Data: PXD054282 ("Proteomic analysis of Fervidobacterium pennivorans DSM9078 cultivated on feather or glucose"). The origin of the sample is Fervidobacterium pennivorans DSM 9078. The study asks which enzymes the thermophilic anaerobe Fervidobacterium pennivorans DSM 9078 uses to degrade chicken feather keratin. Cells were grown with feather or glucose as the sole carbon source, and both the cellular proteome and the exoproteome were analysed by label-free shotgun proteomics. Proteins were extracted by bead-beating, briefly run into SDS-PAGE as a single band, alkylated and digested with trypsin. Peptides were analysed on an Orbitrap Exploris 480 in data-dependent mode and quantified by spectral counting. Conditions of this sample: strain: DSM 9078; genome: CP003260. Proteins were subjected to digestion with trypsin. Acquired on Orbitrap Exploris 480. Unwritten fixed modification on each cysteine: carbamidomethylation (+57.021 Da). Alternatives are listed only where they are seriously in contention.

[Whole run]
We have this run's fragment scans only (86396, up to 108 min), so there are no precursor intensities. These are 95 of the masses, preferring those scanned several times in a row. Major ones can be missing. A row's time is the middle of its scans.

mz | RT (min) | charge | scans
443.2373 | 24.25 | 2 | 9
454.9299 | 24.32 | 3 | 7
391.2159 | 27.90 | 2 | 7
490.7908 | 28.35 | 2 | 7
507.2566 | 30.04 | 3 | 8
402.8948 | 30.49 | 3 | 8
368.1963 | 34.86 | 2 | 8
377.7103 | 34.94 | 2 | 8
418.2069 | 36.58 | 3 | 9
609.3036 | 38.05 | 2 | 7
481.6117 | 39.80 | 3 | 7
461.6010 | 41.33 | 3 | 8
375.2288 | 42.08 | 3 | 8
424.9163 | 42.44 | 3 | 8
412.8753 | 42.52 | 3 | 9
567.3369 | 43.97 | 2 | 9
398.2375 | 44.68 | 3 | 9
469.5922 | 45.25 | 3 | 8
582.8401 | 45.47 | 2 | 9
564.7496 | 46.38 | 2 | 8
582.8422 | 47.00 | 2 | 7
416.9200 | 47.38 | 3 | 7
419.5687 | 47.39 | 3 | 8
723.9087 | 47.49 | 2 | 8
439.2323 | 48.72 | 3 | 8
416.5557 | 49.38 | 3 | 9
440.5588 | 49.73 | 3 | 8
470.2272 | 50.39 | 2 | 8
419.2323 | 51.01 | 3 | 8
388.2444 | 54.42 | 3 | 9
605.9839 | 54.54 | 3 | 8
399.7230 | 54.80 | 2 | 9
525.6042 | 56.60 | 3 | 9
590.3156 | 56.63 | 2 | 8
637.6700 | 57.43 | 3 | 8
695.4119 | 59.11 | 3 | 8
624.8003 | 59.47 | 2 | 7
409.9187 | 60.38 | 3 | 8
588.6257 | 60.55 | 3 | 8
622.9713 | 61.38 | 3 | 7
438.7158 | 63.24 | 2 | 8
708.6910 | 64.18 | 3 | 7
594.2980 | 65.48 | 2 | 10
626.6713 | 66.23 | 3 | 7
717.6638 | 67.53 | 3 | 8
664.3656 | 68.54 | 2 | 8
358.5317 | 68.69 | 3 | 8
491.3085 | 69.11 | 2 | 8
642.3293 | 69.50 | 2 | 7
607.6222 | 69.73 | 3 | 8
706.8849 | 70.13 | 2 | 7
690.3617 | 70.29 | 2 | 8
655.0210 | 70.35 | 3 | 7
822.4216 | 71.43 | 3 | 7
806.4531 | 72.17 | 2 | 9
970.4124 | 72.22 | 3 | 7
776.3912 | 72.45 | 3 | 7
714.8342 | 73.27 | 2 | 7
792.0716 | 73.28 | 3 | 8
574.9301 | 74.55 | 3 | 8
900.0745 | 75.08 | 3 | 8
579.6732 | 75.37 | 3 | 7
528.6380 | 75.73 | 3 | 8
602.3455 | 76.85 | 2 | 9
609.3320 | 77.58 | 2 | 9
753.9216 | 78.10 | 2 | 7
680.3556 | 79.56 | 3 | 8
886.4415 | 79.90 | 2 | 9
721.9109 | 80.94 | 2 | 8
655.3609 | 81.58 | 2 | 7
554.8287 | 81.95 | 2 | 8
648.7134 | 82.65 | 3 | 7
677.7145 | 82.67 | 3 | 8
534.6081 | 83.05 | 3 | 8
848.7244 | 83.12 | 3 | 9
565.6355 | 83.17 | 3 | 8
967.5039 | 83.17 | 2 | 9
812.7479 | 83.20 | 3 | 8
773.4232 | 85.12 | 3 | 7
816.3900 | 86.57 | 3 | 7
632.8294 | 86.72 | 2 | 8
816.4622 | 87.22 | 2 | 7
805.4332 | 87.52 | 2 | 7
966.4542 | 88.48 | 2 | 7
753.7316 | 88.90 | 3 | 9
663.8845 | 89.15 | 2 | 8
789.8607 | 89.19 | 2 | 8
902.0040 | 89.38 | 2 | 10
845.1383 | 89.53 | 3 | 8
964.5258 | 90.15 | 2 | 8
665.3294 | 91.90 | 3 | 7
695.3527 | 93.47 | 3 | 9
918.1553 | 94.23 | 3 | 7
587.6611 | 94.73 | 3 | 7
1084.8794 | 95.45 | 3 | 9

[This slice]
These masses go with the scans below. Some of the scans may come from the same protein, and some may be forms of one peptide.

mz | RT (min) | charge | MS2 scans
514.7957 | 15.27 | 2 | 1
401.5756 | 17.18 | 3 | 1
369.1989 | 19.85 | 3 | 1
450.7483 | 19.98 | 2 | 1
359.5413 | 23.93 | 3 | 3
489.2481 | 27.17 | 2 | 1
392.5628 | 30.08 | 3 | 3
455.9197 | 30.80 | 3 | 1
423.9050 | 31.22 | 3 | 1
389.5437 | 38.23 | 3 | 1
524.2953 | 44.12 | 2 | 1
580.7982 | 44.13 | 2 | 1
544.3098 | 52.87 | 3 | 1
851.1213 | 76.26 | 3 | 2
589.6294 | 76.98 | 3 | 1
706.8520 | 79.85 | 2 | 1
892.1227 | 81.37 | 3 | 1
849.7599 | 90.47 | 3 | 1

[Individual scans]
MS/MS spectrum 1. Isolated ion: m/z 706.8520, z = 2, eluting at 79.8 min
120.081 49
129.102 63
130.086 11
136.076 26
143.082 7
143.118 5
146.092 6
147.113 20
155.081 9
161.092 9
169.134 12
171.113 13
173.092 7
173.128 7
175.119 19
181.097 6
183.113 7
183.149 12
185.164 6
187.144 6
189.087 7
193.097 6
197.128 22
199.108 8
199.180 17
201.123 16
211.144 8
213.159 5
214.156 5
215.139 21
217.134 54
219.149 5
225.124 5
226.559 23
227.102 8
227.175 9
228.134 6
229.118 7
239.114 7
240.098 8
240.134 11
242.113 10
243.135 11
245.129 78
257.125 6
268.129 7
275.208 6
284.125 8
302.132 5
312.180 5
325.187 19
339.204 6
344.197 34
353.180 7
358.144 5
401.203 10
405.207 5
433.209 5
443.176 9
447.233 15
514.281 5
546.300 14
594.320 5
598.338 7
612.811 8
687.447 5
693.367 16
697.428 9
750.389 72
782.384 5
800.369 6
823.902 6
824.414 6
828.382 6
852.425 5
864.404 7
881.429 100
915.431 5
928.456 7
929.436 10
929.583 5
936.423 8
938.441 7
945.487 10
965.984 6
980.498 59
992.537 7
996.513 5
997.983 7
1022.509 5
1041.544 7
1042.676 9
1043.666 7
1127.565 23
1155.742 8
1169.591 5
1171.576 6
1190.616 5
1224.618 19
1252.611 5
Peak labels: y1 at 175.119 | y5 at 447.233 | y6 at 546.300 | y7 at 693.367 | y8 at 750.389 | y9 at 881.429 | y10 at 980.498 | y11 at 1127.565 | y12 at 1224.618 | y12²⁺ at 612.811 | b2 at 189.087 | b4 at 433.209 | y9-NH3 at 864.404 | b3-H2O at 268.129 | a2 at 161.092 | internal PFV at 344.197 | Imm-F at 120.081
Possible sequences:
* STPFVMGFVSAGGR (prob. 99%)
Source protein: Transcription termination/antitermination protein NusG (nusG, H9UCM8)

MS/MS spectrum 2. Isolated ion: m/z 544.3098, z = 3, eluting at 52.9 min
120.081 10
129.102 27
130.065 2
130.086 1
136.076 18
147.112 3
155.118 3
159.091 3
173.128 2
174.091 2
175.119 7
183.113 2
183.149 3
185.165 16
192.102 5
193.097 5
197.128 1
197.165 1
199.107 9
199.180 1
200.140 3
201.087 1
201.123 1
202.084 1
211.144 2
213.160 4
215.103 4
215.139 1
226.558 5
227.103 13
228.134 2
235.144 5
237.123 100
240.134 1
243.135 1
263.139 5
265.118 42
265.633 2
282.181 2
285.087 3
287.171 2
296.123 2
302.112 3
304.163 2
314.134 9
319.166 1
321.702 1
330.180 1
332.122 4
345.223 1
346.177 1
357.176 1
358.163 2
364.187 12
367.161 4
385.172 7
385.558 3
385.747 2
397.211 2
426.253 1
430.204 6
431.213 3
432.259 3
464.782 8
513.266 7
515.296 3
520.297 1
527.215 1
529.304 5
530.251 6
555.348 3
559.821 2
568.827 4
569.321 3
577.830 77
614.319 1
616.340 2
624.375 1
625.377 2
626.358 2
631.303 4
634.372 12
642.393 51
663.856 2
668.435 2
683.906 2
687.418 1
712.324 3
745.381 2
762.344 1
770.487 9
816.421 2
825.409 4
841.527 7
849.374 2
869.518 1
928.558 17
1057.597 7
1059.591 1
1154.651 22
Peak labels: y1 at 175.119 | y3 at 345.223 | y4 at 432.259 | y6 at 642.393 | y6²⁺ at 321.702 | y7 at 770.487 | y7²⁺ at 385.747 | y8 at 841.527 | y9 at 928.558 | y9²⁺ at 464.782 | y10 at 1057.597 | y10²⁺ at 529.304 | y11 at 1154.651 | y11²⁺ at 577.830 | y12²⁺ at 634.372 | y13²⁺ at 683.906 | b2 at 265.118 | b3 at 364.187 | y10-H2O²⁺ at 520.297 | y11-H2O²⁺ at 568.827 | y11-NH3²⁺ at 569.321 | b3-H2O at 346.177 | b13-NH3²⁺ at 663.856 | a2 at 237.123 | internal IS-CO at 173.128 | internal IS-H2O at 183.113 | internal IP-CO at 183.149 | internal VI-CO at 185.165 | internal PE-CO at 199.107 | internal AK at 200.140 | internal IS at 201.123 | internal IP at 211.144 | internal VI at 213.160 | internal PE at 227.103 | internal YV-CO at 235.144 | internal YV at 263.139 | internal SAK at 287.171 | internal PES-H2O at 296.123 | internal PES at 314.134 | internal PESA at 385.172 | internal PESAK at 513.266 | Imm-Y at 136.076
Possible sequences:
* TYVIPESAKPISGLR (prob. 99%)
Source protein: Transcription termination/antitermination protein NusG (nusG, H9UCM8)

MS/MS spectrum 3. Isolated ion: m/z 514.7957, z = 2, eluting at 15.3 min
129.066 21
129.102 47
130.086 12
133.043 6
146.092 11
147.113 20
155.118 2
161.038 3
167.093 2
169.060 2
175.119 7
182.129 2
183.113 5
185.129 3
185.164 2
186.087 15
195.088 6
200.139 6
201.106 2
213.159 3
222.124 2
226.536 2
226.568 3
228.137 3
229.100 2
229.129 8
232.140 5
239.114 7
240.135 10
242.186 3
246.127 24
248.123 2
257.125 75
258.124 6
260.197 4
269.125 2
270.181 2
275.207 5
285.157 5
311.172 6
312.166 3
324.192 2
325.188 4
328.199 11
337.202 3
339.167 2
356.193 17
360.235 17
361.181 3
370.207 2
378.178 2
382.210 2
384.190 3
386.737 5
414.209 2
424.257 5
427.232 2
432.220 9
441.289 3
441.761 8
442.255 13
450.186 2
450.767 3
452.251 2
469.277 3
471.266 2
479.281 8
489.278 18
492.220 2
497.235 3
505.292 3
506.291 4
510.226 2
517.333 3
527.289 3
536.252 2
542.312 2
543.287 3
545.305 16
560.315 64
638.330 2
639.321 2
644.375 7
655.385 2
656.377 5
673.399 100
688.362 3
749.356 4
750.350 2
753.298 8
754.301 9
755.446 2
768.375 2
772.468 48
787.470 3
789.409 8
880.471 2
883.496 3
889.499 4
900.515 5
Peak labels: y1 at 147.113 | y3 at 360.235 | y4 at 489.278 | y5 at 560.315 | y6 at 673.399 | y6²⁺ at 337.202 | y7 at 772.468 | y7²⁺ at 386.737 | y8²⁺ at 450.767 | y9²⁺ at 479.281 | b2 at 129.066 | b3 at 257.125 | b4 at 356.193 | b5 at 469.277 | y1-H2O at 129.102 | y1-NH3 at 130.086 | y4-H2O at 471.266 | y5-NH3 at 543.287 | y6-H2O at 655.385 | y6-NH3 at 656.377 | y6-H2O²⁺ at 328.199 | y7-NH3 at 755.446 | y8-NH3 at 883.496 | y8-H2O²⁺ at 441.761 | y8-NH3²⁺ at 442.255 | b3-H2O at 239.114 | b4-NH3 at 339.167 | b5-NH3 at 452.251 | a3 at 229.129 | internal LA at 185.129 | internal VL-CO at 185.164 | internal GQ at 186.087 | internal VL at 213.159 | internal GQV at 285.157 | internal AEGR at 414.209
Possible sequences:
* AGQVLAEGRK (prob. 99%)
Source protein: Transcription termination/antitermination protein NusG (nusG, H9UCM8)

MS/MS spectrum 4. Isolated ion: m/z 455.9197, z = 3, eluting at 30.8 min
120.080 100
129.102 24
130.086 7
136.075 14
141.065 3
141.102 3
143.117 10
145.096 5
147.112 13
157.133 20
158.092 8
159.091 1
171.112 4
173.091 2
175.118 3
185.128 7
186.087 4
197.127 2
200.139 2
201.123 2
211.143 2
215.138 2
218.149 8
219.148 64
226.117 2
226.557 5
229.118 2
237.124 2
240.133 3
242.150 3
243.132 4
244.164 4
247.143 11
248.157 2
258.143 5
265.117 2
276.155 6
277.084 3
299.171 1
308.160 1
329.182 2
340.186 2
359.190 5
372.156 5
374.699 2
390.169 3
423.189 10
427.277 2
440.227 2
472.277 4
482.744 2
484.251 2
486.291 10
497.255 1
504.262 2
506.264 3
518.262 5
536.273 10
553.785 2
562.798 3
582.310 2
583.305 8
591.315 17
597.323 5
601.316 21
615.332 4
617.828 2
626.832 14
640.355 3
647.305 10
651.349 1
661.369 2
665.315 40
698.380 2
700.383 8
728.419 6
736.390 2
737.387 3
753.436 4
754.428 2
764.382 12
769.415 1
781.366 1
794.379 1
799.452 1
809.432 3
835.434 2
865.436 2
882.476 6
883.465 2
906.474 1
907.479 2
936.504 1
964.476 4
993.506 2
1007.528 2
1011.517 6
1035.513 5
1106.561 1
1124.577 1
Peak labels: y1 at 147.112 | y2 at 218.149 | y4 at 484.251 | y5 at 640.355 | y6 at 753.436 | y7 at 882.476 | y8 at 1011.517 | y8²⁺ at 506.264 | y9²⁺ at 562.798 | y10²⁺ at 591.315 | y11²⁺ at 626.832 | b2 at 185.128 | b3 at 242.150 | y1-H2O at 129.102 | y1-NH3 at 130.086 | y2-H2O at 200.139 | y2-NH3 at 201.123 | y3-H2O at 329.182 | y8-H2O at 993.506 | y8-H2O²⁺ at 497.255 | y10-H2O²⁺ at 582.310 | y11-H2O²⁺ at 617.828 | b11-H2O²⁺ at 601.316 | a2 at 157.133
Possible sequences:
* LAGLEEIRHEAK (prob. 99%)
Source protein: Transcription termination/antitermination protein NusG (nusG, H9UCM8)
Probably mixed in: FVEIM(+15.99)EK, charge 2, m/z 456.23; its peaks: b2 at 247.143 | y2 at 276.155 | y3 at 423.189 | y4 at 536.273 | y5 at 665.315 | y6 at 764.382

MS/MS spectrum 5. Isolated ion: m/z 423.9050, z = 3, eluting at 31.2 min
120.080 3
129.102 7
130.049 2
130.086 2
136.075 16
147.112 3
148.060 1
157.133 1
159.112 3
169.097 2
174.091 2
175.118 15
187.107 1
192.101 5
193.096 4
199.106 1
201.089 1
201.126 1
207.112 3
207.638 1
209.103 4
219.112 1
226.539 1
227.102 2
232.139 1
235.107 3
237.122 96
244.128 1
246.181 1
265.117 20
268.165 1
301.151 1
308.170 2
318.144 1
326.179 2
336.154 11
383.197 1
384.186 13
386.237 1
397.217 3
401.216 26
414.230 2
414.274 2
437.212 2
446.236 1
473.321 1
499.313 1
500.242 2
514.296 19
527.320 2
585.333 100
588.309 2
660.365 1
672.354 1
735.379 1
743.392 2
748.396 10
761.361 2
Peak labels: y1 at 147.112 | y2 at 246.181 | y3²⁺ at 159.112 | y4 at 414.274 | y4²⁺ at 207.638 | y6 at 672.354 | y7 at 743.392 | b3 at 301.151 | b4 at 414.230 | b5 at 527.320 | y1-H2O at 129.102 | y1-NH3 at 130.086 | b2-NH3 at 169.097 | b4-NH3²⁺ at 199.106 | a4 at 386.237
Possible sequences:
* KGDLIAEEPAVK (prob. 85%)
Source protein: Transcription termination/antitermination protein NusG (nusG, H9UCM8)

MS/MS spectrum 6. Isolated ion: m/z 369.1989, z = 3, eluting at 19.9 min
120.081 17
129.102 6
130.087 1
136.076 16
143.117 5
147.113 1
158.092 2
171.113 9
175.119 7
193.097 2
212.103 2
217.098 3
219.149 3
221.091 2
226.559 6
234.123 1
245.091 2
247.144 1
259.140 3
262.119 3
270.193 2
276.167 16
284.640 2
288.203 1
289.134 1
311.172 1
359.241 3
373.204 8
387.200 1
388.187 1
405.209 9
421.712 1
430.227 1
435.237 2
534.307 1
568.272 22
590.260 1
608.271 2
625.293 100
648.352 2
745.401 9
Peak labels: y1 at 147.113 | y3 at 435.237 | y4 at 534.307 | y5 at 648.352 | y6 at 745.401 | y6²⁺ at 373.204 | y7²⁺ at 430.227 | b2 at 247.144 | y1-H2O at 129.102 | y1-NH3 at 130.087 | y7-NH3²⁺ at 421.712 | a2 at 219.149 | Imm-F at 120.081
Possible sequences:
* VFNPNVCKK (prob. 98%)
Source protein: Transcription termination/antitermination protein NusG (nusG, H9UCM8)

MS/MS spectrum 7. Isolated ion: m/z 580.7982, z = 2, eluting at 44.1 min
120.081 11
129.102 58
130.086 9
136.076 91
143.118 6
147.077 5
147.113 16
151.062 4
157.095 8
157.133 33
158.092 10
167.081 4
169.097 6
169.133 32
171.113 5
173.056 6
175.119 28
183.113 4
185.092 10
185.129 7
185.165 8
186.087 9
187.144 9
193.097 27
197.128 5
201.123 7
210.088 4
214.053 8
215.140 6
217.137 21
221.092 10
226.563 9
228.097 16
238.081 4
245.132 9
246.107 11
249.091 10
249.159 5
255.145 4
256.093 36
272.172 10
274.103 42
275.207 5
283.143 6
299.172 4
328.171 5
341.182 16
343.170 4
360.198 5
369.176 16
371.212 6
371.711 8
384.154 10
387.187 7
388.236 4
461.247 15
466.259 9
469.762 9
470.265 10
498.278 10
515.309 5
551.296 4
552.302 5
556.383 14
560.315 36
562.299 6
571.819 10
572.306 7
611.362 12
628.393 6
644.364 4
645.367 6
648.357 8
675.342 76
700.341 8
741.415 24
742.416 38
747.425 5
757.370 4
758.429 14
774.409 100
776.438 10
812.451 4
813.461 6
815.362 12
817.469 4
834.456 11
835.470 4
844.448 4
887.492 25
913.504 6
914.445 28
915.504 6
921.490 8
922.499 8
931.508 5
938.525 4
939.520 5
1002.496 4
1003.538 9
Peak labels: y1 at 175.119 | y3 at 360.198 | y4 at 461.247 | y5 at 560.315 | y6 at 675.342 | y7 at 774.409 | y8 at 887.492 | b2 at 173.056 | b3 at 274.103 | b4 at 387.187 | y1-NH3 at 158.092 | y3-NH3 at 343.170 | b3-H2O at 256.093 | b4-H2O at 369.176 | a3 at 246.107
Possible sequences:
* DGTIVDVTNAR (prob. 99%)
Source protein: Transcription termination/antitermination protein NusG (nusG, H9UCM8)
Probably mixed in: LMTAPPSEALK, charge 2, m/z 579.31; its peaks: y1 at 147.113 | b2 at 245.132 | y6 at 644.364 | y7 at 741.415 | y8 at 812.451 | y9 at 913.504

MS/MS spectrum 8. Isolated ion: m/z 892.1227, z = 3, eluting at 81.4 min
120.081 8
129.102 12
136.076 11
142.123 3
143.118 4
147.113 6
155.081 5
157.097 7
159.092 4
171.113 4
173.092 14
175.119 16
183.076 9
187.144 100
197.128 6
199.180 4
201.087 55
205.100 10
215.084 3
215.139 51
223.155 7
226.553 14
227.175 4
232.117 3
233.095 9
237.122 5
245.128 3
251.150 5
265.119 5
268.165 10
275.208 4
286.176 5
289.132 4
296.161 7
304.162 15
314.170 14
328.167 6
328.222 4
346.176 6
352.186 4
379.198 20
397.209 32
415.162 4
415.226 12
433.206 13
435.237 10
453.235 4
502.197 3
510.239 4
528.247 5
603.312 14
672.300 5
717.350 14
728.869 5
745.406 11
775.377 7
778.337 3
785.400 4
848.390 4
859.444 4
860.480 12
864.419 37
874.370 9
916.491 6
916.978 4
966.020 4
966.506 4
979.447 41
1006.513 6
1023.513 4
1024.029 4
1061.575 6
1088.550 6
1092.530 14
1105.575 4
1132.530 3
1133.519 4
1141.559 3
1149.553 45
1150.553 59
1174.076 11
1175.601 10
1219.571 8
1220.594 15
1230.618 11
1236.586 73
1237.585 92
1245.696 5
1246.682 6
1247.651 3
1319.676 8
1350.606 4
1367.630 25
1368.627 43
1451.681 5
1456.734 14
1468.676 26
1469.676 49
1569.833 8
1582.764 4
Against scan 6, this peptide measures about 1568.77 Da heavier. The peaks in common include that scan's y1, y3 and y6.
Peak labels: y1 at 147.113 | y2 at 275.208 | y3 at 435.237 | y6 at 745.406 | y7 at 859.444 | y8 at 1006.513 | y9 at 1105.575 | y10 at 1220.594 | y11 at 1319.676 | y12 at 1456.734 | y12²⁺ at 728.869 | y13 at 1569.833 | y15²⁺ at 916.491 | y16²⁺ at 966.020 | y17²⁺ at 1023.513 | y20²⁺ at 1174.076 | y21²⁺ at 1230.618 | b2 at 215.139 | b3 at 328.222 | b14²⁺ at 785.400 | y1-H2O at 129.102 | y9-NH3 at 1088.550 | b2-H2O at 197.128 | a2 at 187.144 | internal VDV at 314.170 | Imm-F at 120.081 | Imm-Y at 136.076
Possible sequences:
* TILGDEDVYVIHVDVFNPNVCKK (prob. 99%)
Source protein: Transcription termination/antitermination protein NusG (nusG, H9UCM8)

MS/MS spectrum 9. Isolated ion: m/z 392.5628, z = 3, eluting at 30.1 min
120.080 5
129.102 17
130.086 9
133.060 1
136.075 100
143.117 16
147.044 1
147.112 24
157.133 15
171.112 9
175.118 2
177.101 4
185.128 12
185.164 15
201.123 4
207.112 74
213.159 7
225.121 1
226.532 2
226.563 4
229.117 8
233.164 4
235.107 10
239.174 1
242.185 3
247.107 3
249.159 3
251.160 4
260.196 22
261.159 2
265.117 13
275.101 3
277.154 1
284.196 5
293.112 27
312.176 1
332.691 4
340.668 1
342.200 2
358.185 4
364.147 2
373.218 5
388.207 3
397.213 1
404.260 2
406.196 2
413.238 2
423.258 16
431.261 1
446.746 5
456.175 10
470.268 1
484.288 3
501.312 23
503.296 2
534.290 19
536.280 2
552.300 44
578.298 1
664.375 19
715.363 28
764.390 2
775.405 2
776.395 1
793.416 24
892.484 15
Peak labels: y1 at 147.112 | y3 at 404.260 | y4 at 501.312 | y4²⁺ at 251.160 | y5 at 664.375 | y5²⁺ at 332.691 | y6 at 793.416 | y6²⁺ at 397.213 | y7 at 892.484 | y7²⁺ at 446.746 | b2 at 171.112 | b3 at 284.196 | y1-H2O at 129.102 | y1-NH3 at 130.086 | y4-NH3 at 484.288 | y6-H2O at 775.405 | y6-NH3 at 776.395 | y6-H2O²⁺ at 388.207 | a2 at 143.117 | internal IVE at 342.200 | internal AIVE at 413.238 | Imm-Y at 136.075
Possible sequences:
* VAIVEYPTRK (prob. 99%)
Source protein: Transcription termination/antitermination protein NusG (nusG, H9UCM8)

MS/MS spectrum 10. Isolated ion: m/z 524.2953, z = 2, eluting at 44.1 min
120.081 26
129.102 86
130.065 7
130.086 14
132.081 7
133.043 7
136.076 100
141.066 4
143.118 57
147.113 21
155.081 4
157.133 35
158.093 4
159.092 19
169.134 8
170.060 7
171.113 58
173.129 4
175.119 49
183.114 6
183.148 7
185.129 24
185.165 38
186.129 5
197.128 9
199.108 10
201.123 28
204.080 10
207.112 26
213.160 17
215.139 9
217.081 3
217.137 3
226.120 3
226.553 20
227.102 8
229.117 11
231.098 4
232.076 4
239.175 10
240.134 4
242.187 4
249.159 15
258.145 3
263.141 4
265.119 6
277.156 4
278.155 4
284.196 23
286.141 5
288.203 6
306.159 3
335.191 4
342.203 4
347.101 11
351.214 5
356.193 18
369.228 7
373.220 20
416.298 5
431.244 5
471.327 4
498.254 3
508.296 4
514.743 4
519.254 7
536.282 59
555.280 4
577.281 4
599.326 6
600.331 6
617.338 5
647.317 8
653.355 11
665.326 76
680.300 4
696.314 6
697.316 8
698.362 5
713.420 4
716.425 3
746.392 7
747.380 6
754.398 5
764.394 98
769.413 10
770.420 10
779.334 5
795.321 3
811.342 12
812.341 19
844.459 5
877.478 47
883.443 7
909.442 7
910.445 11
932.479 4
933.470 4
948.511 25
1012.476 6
Compared with scan 9, the neutral mass is about 128.09 Da lighter. The peaks in common include that scan's b2 and b3. Shifted by that mass: that scan's y4 to 373.220 (y3 here), y5 to 536.282 (y4 here), y6 to 665.326 (y5 here), y7 to 764.394 (y6 here).
Peak labels: y1 at 175.119 | y3 at 373.220 | y4 at 536.282 | y5 at 665.326 | y6 at 764.394 | y7 at 877.478 | y8 at 948.511 | b2 at 171.113 | b3 at 284.196 | y1-NH3 at 158.093 | y3-NH3 at 356.193 | y4-NH3 at 519.254 | y5-H2O at 647.317 | a2 at 143.118 | internal AI-CO at 157.133 | internal AI at 185.129 | internal IV-CO at 185.165 | internal PT at 199.108 | internal VE-CO at 201.123 | internal IV at 213.160 | internal VE at 229.117 | internal IVE at 342.203 | Imm-Y at 136.076
Possible sequences:
* VAIVEYPTR (prob. 99%)
Source protein: Transcription termination/antitermination protein NusG (nusG, H9UCM8)

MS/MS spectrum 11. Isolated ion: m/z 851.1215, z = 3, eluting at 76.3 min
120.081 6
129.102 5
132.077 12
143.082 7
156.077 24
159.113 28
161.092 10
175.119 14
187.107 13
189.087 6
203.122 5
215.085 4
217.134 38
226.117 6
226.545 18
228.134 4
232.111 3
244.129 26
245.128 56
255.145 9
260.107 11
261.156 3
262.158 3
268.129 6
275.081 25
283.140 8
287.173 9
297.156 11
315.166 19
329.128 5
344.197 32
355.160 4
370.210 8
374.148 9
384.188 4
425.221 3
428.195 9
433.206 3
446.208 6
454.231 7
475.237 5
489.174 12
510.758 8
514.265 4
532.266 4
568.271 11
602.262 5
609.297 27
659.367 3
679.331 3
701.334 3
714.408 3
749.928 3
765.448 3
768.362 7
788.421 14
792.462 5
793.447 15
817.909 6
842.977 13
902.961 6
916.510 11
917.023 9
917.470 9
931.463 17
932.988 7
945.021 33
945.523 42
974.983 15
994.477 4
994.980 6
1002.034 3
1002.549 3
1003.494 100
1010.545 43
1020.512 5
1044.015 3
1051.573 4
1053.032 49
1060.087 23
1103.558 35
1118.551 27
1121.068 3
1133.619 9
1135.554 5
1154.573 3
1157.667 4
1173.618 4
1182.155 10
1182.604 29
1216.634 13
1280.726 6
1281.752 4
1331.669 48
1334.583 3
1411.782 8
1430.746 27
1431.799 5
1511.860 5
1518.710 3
Compared with scan 1, the neutral mass is about 1138.65 Da heavier. The peaks in common include that scan's b2 and b4. Moved by the same mass, divided by the ion's charge: that scan's y12²⁺ to 1182.155 (y22²⁺ here).
Peak labels: y1 at 156.077 | y2 at 255.145 | y3 at 384.188 | y5 at 609.297 | y10 at 1157.667 | y13²⁺ at 714.408 | y14²⁺ at 749.928 | y15²⁺ at 793.447 | y16²⁺ at 842.977 | y17²⁺ at 916.510 | y18²⁺ at 945.021 | y19²⁺ at 1010.545 | y20²⁺ at 1060.087 | y21²⁺ at 1133.619 | y22²⁺ at 1182.155 | b2 at 189.087 | b4 at 433.206 | y19-NH3²⁺ at 1002.034 | y20-NH3²⁺ at 1051.573 | y22-NH3²⁺ at 1173.618 | b3-H2O at 268.129 | b5-H2O at 514.265 | a2 at 161.092 | internal VSAG at 315.166 | internal PFV at 344.197 | internal PQE at 355.160 | internal PQEV at 454.231 | internal PFVM at 475.237 | internal PFVMGF at 679.331 | Imm-F at 120.081 | y18²⁺ iso1 at 945.523
Possible sequences:
* STPFVMGFVSAGGRPLPLKPQEVH (prob. 99%)
Source protein: Transcription termination/antitermination protein NusG (nusG, H9UCM8)

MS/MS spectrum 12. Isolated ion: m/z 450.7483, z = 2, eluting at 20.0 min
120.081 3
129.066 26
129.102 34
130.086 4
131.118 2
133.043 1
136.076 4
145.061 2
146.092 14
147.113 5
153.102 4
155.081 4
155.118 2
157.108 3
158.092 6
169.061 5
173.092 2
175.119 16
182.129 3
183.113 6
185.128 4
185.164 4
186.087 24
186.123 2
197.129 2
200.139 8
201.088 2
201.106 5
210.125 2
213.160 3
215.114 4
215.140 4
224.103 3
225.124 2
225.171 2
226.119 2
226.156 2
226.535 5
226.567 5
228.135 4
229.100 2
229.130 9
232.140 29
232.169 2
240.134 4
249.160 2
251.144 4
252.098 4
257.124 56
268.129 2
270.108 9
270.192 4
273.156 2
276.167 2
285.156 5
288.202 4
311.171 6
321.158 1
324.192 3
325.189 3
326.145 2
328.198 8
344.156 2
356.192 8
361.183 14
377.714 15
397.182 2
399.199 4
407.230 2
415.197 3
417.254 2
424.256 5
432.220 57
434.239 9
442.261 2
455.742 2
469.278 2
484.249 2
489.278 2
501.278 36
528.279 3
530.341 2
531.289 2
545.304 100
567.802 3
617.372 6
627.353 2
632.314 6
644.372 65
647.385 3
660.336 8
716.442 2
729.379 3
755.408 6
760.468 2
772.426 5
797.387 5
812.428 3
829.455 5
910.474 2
Relative to scan 3, this peptide measures about 128.09 Da lighter. Shared peaks include that scan's b2, b3, b4 and b5. Shifted by that mass, divided by the ion's charge: scan 3's y3 to 232.140 (y2 here), y4 to 361.183 (y3 here), y5 to 432.220 (y4 here), y6 to 545.304 (y5 here), y6²⁺ to 273.156 (y5²⁺ here).
Peak labels: y1 at 175.119 | y2 at 232.140 | y3 at 361.183 | y4 at 432.220 | y5 at 545.304 | y5²⁺ at 273.156 | y6 at 644.372 | y7 at 772.426 | y8 at 829.455 | b2 at 129.066 | b3 at 257.124 | b4 at 356.192 | b5 at 469.278 | y1-H2O at 157.108 | y1-NH3 at 158.092 | y2-NH3 at 215.114 | y3-NH3 at 344.156 | y4-NH3 at 415.197 | y5-NH3 at 528.279 | y7-NH3 at 755.408 | y7-H2O²⁺ at 377.714 | y8-NH3 at 812.428 | a3 at 229.130 | a4 at 328.198 | internal AE-CO at 173.092 | internal LA at 185.128 | internal VL-CO at 185.164 | internal GQ at 186.087 | internal QV-CO at 200.139 | internal AE at 201.088 | internal VL at 213.160 | internal QV at 228.135 | internal GQV at 285.156
Possible sequences:
* AGQVLAEGR (prob. 99%)
Source protein: Transcription termination/antitermination protein NusG (nusG, H9UCM8)

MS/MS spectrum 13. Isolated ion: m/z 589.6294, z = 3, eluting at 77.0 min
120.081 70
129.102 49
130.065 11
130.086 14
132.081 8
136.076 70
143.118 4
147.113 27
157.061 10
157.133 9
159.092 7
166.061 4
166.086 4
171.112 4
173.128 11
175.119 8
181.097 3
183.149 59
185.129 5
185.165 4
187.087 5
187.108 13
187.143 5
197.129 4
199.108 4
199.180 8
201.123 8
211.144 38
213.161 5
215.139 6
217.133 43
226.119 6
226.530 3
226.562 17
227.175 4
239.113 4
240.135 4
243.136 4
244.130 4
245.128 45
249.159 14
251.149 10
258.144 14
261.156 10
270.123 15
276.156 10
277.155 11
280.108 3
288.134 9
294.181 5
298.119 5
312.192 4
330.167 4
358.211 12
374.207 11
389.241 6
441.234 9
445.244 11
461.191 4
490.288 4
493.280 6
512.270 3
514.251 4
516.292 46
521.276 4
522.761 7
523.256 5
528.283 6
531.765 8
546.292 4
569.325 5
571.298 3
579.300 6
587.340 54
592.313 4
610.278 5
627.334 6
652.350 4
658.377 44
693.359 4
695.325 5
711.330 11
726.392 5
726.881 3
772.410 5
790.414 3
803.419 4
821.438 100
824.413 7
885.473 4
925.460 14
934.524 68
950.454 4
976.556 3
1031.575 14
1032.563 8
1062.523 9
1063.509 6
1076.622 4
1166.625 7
Peak labels: y1 at 147.113 | y2 at 261.156 | y5 at 610.278 | y6 at 711.330 | y7 at 824.413 | y8 at 925.460 | y9 at 1062.523 | y9²⁺ at 531.765 | b9²⁺ at 579.300 | y1-H2O at 129.102 | y1-NH3 at 130.086 | y2-NH3 at 244.130 | y3-NH3²⁺ at 187.087 | y9-H2O²⁺ at 522.761 | y9-NH3²⁺ at 523.256 | b2-H2O at 298.119 | a2 at 288.134 | Imm-Y at 136.076 | Imm-W at 159.092
Possible sequences:
* EWYIIHTITGYENK (prob. 99%)
Source protein: Transcription termination/antitermination protein NusG (nusG, H9UCM8)

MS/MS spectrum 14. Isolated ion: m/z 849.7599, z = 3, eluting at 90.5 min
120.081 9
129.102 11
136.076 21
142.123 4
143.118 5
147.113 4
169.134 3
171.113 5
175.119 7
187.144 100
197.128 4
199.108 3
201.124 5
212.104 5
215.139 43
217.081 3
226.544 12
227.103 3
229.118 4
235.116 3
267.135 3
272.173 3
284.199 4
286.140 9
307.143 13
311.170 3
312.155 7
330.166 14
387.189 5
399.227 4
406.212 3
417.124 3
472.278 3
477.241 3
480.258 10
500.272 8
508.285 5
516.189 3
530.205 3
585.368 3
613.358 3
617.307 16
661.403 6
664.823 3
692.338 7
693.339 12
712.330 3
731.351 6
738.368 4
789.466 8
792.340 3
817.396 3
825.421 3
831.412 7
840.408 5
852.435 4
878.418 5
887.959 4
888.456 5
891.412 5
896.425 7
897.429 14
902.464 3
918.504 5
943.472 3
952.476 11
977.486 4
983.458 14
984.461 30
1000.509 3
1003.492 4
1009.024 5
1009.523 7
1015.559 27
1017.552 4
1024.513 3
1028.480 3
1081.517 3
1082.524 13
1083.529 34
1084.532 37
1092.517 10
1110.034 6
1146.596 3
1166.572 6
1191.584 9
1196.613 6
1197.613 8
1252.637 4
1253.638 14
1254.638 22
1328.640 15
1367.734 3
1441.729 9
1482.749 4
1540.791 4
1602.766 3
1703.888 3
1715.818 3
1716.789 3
Peak labels: y1 at 147.113 | y2 at 307.143 | y3 at 406.212 | y5 at 617.307 | y6 at 731.351 | y7 at 878.418 | y8 at 977.486 | y9 at 1092.517 | y10 at 1191.584 | y11 at 1328.640 | y11²⁺ at 664.823 | y12 at 1441.729 | y13 at 1540.791 | y14²⁺ at 852.435 | y18²⁺ at 1081.517 | y19²⁺ at 1110.034 | y20²⁺ at 1166.572 | b2 at 215.139 | b5 at 500.272 | y1-H2O at 129.102 | b2-H2O at 197.128 | a2 at 187.144 | a5 at 472.278 | internal ILG at 284.199 | internal LGD at 286.140 | internal PNV at 311.170 | internal ILGD at 399.227 | internal GDED at 417.124 | Imm-F at 120.081 | Imm-Y at 136.076
Possible sequences:
* TILGDEDVYVIHVDVFNPNVCK isolated at M+1 (prob. 99%)
Source protein: Transcription termination/antitermination protein NusG (nusG, H9UCM8)

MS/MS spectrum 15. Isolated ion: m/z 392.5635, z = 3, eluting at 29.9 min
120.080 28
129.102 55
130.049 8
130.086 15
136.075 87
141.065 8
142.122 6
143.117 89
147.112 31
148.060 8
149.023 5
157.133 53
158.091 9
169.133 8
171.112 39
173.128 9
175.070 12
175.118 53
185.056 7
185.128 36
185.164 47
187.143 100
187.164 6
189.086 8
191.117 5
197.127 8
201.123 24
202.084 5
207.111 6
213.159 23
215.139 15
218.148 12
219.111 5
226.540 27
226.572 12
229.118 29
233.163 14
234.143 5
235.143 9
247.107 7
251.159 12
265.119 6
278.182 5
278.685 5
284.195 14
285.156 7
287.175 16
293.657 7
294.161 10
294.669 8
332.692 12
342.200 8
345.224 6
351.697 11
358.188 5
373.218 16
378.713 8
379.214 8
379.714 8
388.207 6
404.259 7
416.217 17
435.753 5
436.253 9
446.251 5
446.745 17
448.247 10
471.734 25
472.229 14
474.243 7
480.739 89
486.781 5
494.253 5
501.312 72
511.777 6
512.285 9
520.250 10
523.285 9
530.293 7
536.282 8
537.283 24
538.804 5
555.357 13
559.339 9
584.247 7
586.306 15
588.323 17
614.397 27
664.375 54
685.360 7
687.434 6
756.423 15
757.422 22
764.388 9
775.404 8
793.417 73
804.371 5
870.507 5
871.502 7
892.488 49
The same precursor as scan 9 and at about the same time. Shared peaks include that scan's y3, y4, y4²⁺, y5, y5²⁺, y6, y7 and y7²⁺.
Peak labels: y1 at 147.112 | y3 at 404.259 | y4 at 501.312 | y4²⁺ at 251.159 | y5 at 664.375 | y5²⁺ at 332.692 | y6 at 793.417 | y7 at 892.488 | y7²⁺ at 446.745 | y9²⁺ at 538.804 | b2 at 171.112 | b3 at 284.195 | y1-H2O at 129.102 | y1-NH3 at 130.086 | y6-H2O at 775.404 | y6-H2O²⁺ at 388.207 | y9-NH3²⁺ at 530.293 | a2 at 143.117 | internal IVE at 342.200 | Imm-Y at 136.075
Possible sequences:
* VAIVEYPTRK (prob. 99%)
Source protein: Transcription termination/antitermination protein NusG (nusG, H9UCM8)

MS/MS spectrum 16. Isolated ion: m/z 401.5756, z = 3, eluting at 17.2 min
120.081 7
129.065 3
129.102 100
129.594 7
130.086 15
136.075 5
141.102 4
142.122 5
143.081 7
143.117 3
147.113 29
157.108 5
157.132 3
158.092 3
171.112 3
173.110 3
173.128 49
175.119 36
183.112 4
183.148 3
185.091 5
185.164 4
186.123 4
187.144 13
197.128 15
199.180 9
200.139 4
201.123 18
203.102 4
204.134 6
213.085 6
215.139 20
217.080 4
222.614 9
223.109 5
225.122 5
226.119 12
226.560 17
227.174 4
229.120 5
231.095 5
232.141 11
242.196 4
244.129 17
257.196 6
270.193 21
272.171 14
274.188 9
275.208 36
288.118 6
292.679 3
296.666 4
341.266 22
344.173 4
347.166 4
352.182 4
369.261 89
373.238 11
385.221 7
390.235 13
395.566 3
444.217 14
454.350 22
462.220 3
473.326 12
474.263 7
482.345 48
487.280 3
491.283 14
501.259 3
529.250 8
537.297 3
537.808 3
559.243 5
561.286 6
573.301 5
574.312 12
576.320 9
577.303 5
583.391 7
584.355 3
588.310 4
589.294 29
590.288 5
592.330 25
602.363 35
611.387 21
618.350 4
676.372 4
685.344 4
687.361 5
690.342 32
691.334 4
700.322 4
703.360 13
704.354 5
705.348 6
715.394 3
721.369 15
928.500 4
Peak labels: y1 at 147.113 | y2 at 275.208 | y3 at 390.235 | y4 at 491.283 | y5 at 592.330 | y5²⁺ at 296.666 | y6 at 721.369 | b2 at 270.193 | b3 at 369.261 | b4 at 482.345 | b5 at 611.387 | y1-H2O at 129.102 | y1-NH3 at 130.086 | y2-H2O at 257.196 | y2-NH3²⁺ at 129.594 | y6-H2O at 703.360 | y6-H2O²⁺ at 352.182 | a2 at 242.196 | a3 at 341.266 | a4 at 454.350 | a5 at 583.391
Possible sequences:
* RIVIETTDKK (prob. 99%)
Source protein: Transcription termination/antitermination protein NusG (nusG, H9UCM8)

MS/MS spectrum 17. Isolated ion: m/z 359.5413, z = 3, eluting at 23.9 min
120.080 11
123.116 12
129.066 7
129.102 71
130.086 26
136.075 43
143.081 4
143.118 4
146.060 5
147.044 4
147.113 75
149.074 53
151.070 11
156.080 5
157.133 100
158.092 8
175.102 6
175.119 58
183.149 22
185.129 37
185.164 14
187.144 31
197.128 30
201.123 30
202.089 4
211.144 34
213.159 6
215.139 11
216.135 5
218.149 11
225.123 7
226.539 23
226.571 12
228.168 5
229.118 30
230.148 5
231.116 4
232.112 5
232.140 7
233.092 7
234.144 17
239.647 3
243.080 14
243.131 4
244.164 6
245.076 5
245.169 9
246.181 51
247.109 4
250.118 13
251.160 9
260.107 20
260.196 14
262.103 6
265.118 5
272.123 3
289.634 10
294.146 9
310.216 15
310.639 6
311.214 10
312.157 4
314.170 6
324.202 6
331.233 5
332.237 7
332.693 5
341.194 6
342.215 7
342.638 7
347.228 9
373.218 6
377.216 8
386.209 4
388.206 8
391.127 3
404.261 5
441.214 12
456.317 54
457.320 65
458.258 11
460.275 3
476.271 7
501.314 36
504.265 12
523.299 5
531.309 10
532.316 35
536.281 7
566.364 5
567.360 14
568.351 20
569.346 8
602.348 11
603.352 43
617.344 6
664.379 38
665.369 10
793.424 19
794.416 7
Compared with scan 9, this peptide measures about 99.06 Da lighter. Recurring here: scan 9's y1, y3, y4, y4²⁺, y5, y5²⁺ and y6. Moved by the same mass: scan 9's b3 to 185.129 (b2 here).
Peak labels: y1 at 147.113 | y3 at 404.261 | y4 at 501.314 | y4²⁺ at 251.160 | y5 at 664.379 | y5²⁺ at 332.693 | y6 at 793.424 | b2 at 185.129 | y1-H2O at 129.102 | y1-NH3 at 130.086 | y6-H2O²⁺ at 388.206 | a2 at 157.133 | Imm-Y at 136.075
Possible sequences:
* AIVEYPTRK (prob. 99%)
Source protein: Transcription termination/antitermination protein NusG (nusG, H9UCM8)

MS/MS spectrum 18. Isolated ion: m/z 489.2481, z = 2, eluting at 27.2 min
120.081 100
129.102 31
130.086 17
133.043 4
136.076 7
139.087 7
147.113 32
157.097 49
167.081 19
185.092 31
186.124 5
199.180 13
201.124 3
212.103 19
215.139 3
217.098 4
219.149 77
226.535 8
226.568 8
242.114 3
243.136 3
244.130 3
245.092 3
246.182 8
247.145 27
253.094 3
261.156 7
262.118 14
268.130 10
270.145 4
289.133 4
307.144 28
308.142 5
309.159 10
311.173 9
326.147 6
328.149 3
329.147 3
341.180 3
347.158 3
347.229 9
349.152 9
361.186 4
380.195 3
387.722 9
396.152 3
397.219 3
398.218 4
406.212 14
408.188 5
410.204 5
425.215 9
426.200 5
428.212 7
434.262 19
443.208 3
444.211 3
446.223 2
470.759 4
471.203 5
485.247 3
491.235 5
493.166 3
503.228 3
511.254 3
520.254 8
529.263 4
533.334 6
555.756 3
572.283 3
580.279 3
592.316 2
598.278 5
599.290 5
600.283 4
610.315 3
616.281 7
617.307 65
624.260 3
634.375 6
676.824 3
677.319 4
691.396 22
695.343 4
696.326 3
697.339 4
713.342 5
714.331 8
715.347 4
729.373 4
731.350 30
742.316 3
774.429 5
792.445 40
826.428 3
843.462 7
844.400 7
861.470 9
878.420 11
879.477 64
Compared with scan 6, this peptide measures about 128.09 Da lighter. Shared peaks include scan 6's b2 and y1. Moved by the same mass, divided by the ion's charge: that scan's y3 to 307.144 (y2 here), y4 to 406.212 (y3 here), y5 to 520.254 (y4 here), y6 to 617.307 (y5 here), y6²⁺ to 309.159 (y5²⁺ here).
Peak labels: y1 at 147.113 | y2 at 307.144 | y3 at 406.212 | y4 at 520.254 | y5 at 617.307 | y5²⁺ at 309.159 | y6 at 731.350 | y7 at 878.420 | b2 at 247.145 | b3 at 361.186 | b5 at 572.283 | y1-H2O at 129.102 | y1-NH3 at 130.086 | y2-H2O at 289.133 | y4-NH3 at 503.228 | y5-NH3 at 600.283 | y6-NH3 at 714.331 | a2 at 219.149 | internal NP at 212.103 | internal FN at 262.118 | internal PNV at 311.173 | internal NPN at 326.147 | internal NPNV at 425.215 | internal PNVC at 471.203 | Imm-F at 120.081 | Imm-C(cam) at 133.043
Possible sequences:
* VFNPNVCK (prob. 99%)
Source protein: Transcription termination/antitermination protein NusG (nusG, H9UCM8)

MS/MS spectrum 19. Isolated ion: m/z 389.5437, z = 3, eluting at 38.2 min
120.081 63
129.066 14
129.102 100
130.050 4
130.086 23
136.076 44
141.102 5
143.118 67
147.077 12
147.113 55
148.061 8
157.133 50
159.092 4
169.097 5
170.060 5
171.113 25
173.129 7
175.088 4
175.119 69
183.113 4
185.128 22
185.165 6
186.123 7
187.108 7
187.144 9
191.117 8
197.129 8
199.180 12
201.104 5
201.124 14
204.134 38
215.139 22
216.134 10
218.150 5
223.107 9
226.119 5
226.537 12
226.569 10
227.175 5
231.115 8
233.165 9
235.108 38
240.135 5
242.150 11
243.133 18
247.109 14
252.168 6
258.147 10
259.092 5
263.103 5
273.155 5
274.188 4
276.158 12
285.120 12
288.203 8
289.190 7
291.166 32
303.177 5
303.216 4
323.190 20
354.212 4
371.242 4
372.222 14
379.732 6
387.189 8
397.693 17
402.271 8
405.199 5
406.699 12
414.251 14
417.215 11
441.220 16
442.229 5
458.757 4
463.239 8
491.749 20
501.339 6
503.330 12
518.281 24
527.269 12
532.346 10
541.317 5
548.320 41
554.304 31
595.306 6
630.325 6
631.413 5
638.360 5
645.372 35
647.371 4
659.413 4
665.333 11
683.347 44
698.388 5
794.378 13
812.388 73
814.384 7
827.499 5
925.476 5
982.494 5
Compared with scan 4, the neutral mass is about 199.13 Da lighter. Recurring here: scan 4's b2 and b3. Moved by the same mass: scan 4's y4 to 285.120 (y2 here), y5 to 441.220 (y3 here), y6 to 554.304 (y4 here), y7 to 683.347 (y5 here), y8 to 812.388 (y6 here).
Peak labels: y1 at 148.061 | y2 at 285.120 | y3 at 441.220 | y4 at 554.304 | y5 at 683.347 | y6 at 812.388 | y6²⁺ at 406.699 | y7 at 925.476 | y7²⁺ at 463.239 | y8 at 982.494 | y8²⁺ at 491.749 | y9²⁺ at 527.269 | b2 at 185.128 | b3 at 242.150 | y1-H2O at 130.050 | y5-H2O at 665.333 | y6-H2O at 794.378 | y6-H2O²⁺ at 397.693 | b6-H2O at 595.306 | a2 at 157.133
Possible sequences:
* LAGLEEIRHE (prob. 99%)
Source protein: Transcription termination/antitermination protein NusG (nusG, H9UCM8)

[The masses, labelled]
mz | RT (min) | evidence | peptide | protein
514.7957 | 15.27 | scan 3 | AGQVLAEGRK | nusG
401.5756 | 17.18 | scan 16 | RIVIETTDKK | nusG
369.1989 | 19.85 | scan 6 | VFNPNVCKK | nusG
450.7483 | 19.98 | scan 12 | AGQVLAEGR | nusG
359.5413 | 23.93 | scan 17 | AIVEYPTRK | nusG
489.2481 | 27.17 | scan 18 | VFNPNVCK | nusG
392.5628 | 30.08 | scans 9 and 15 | VAIVEYPTRK | nusG
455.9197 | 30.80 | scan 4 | LAGLEEIRHEAK | nusG
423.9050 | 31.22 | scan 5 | KGDLIAEEPAVK | nusG
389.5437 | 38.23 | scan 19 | LAGLEEIRHE | nusG
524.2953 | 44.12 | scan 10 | VAIVEYPTR | nusG
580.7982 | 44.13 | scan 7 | DGTIVDVTNAR | nusG
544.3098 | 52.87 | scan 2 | TYVIPESAKPISGLR | nusG
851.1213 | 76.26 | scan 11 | STPFVMGFVSAGGRPLPLKPQEVH | nusG
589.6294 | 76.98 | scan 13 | EWYIIHTITGYENK | nusG
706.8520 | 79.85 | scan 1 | STPFVMGFVSAGGR | nusG
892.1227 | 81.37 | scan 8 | TILGDEDVYVIHVDVFNPNVCKK | nusG
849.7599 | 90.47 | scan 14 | TILGDEDVYVIHVDVFNPNVCK isolated at M+1 | nusG

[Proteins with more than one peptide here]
- Scans 1, 2, 3, 4, 5, 6, 7, 8, 9, 10, 11, 12, 13, 14, 15, 16, 17, 18 and 19: 18 peptides of Transcription termination/antitermination protein NusG (nusG, H9UCM8). These scans cover residues 4-17, 74-85, 89-109, 113-127, 165-187, 193-202, 211-220, 253-276 and 281-292 of its 355 residues.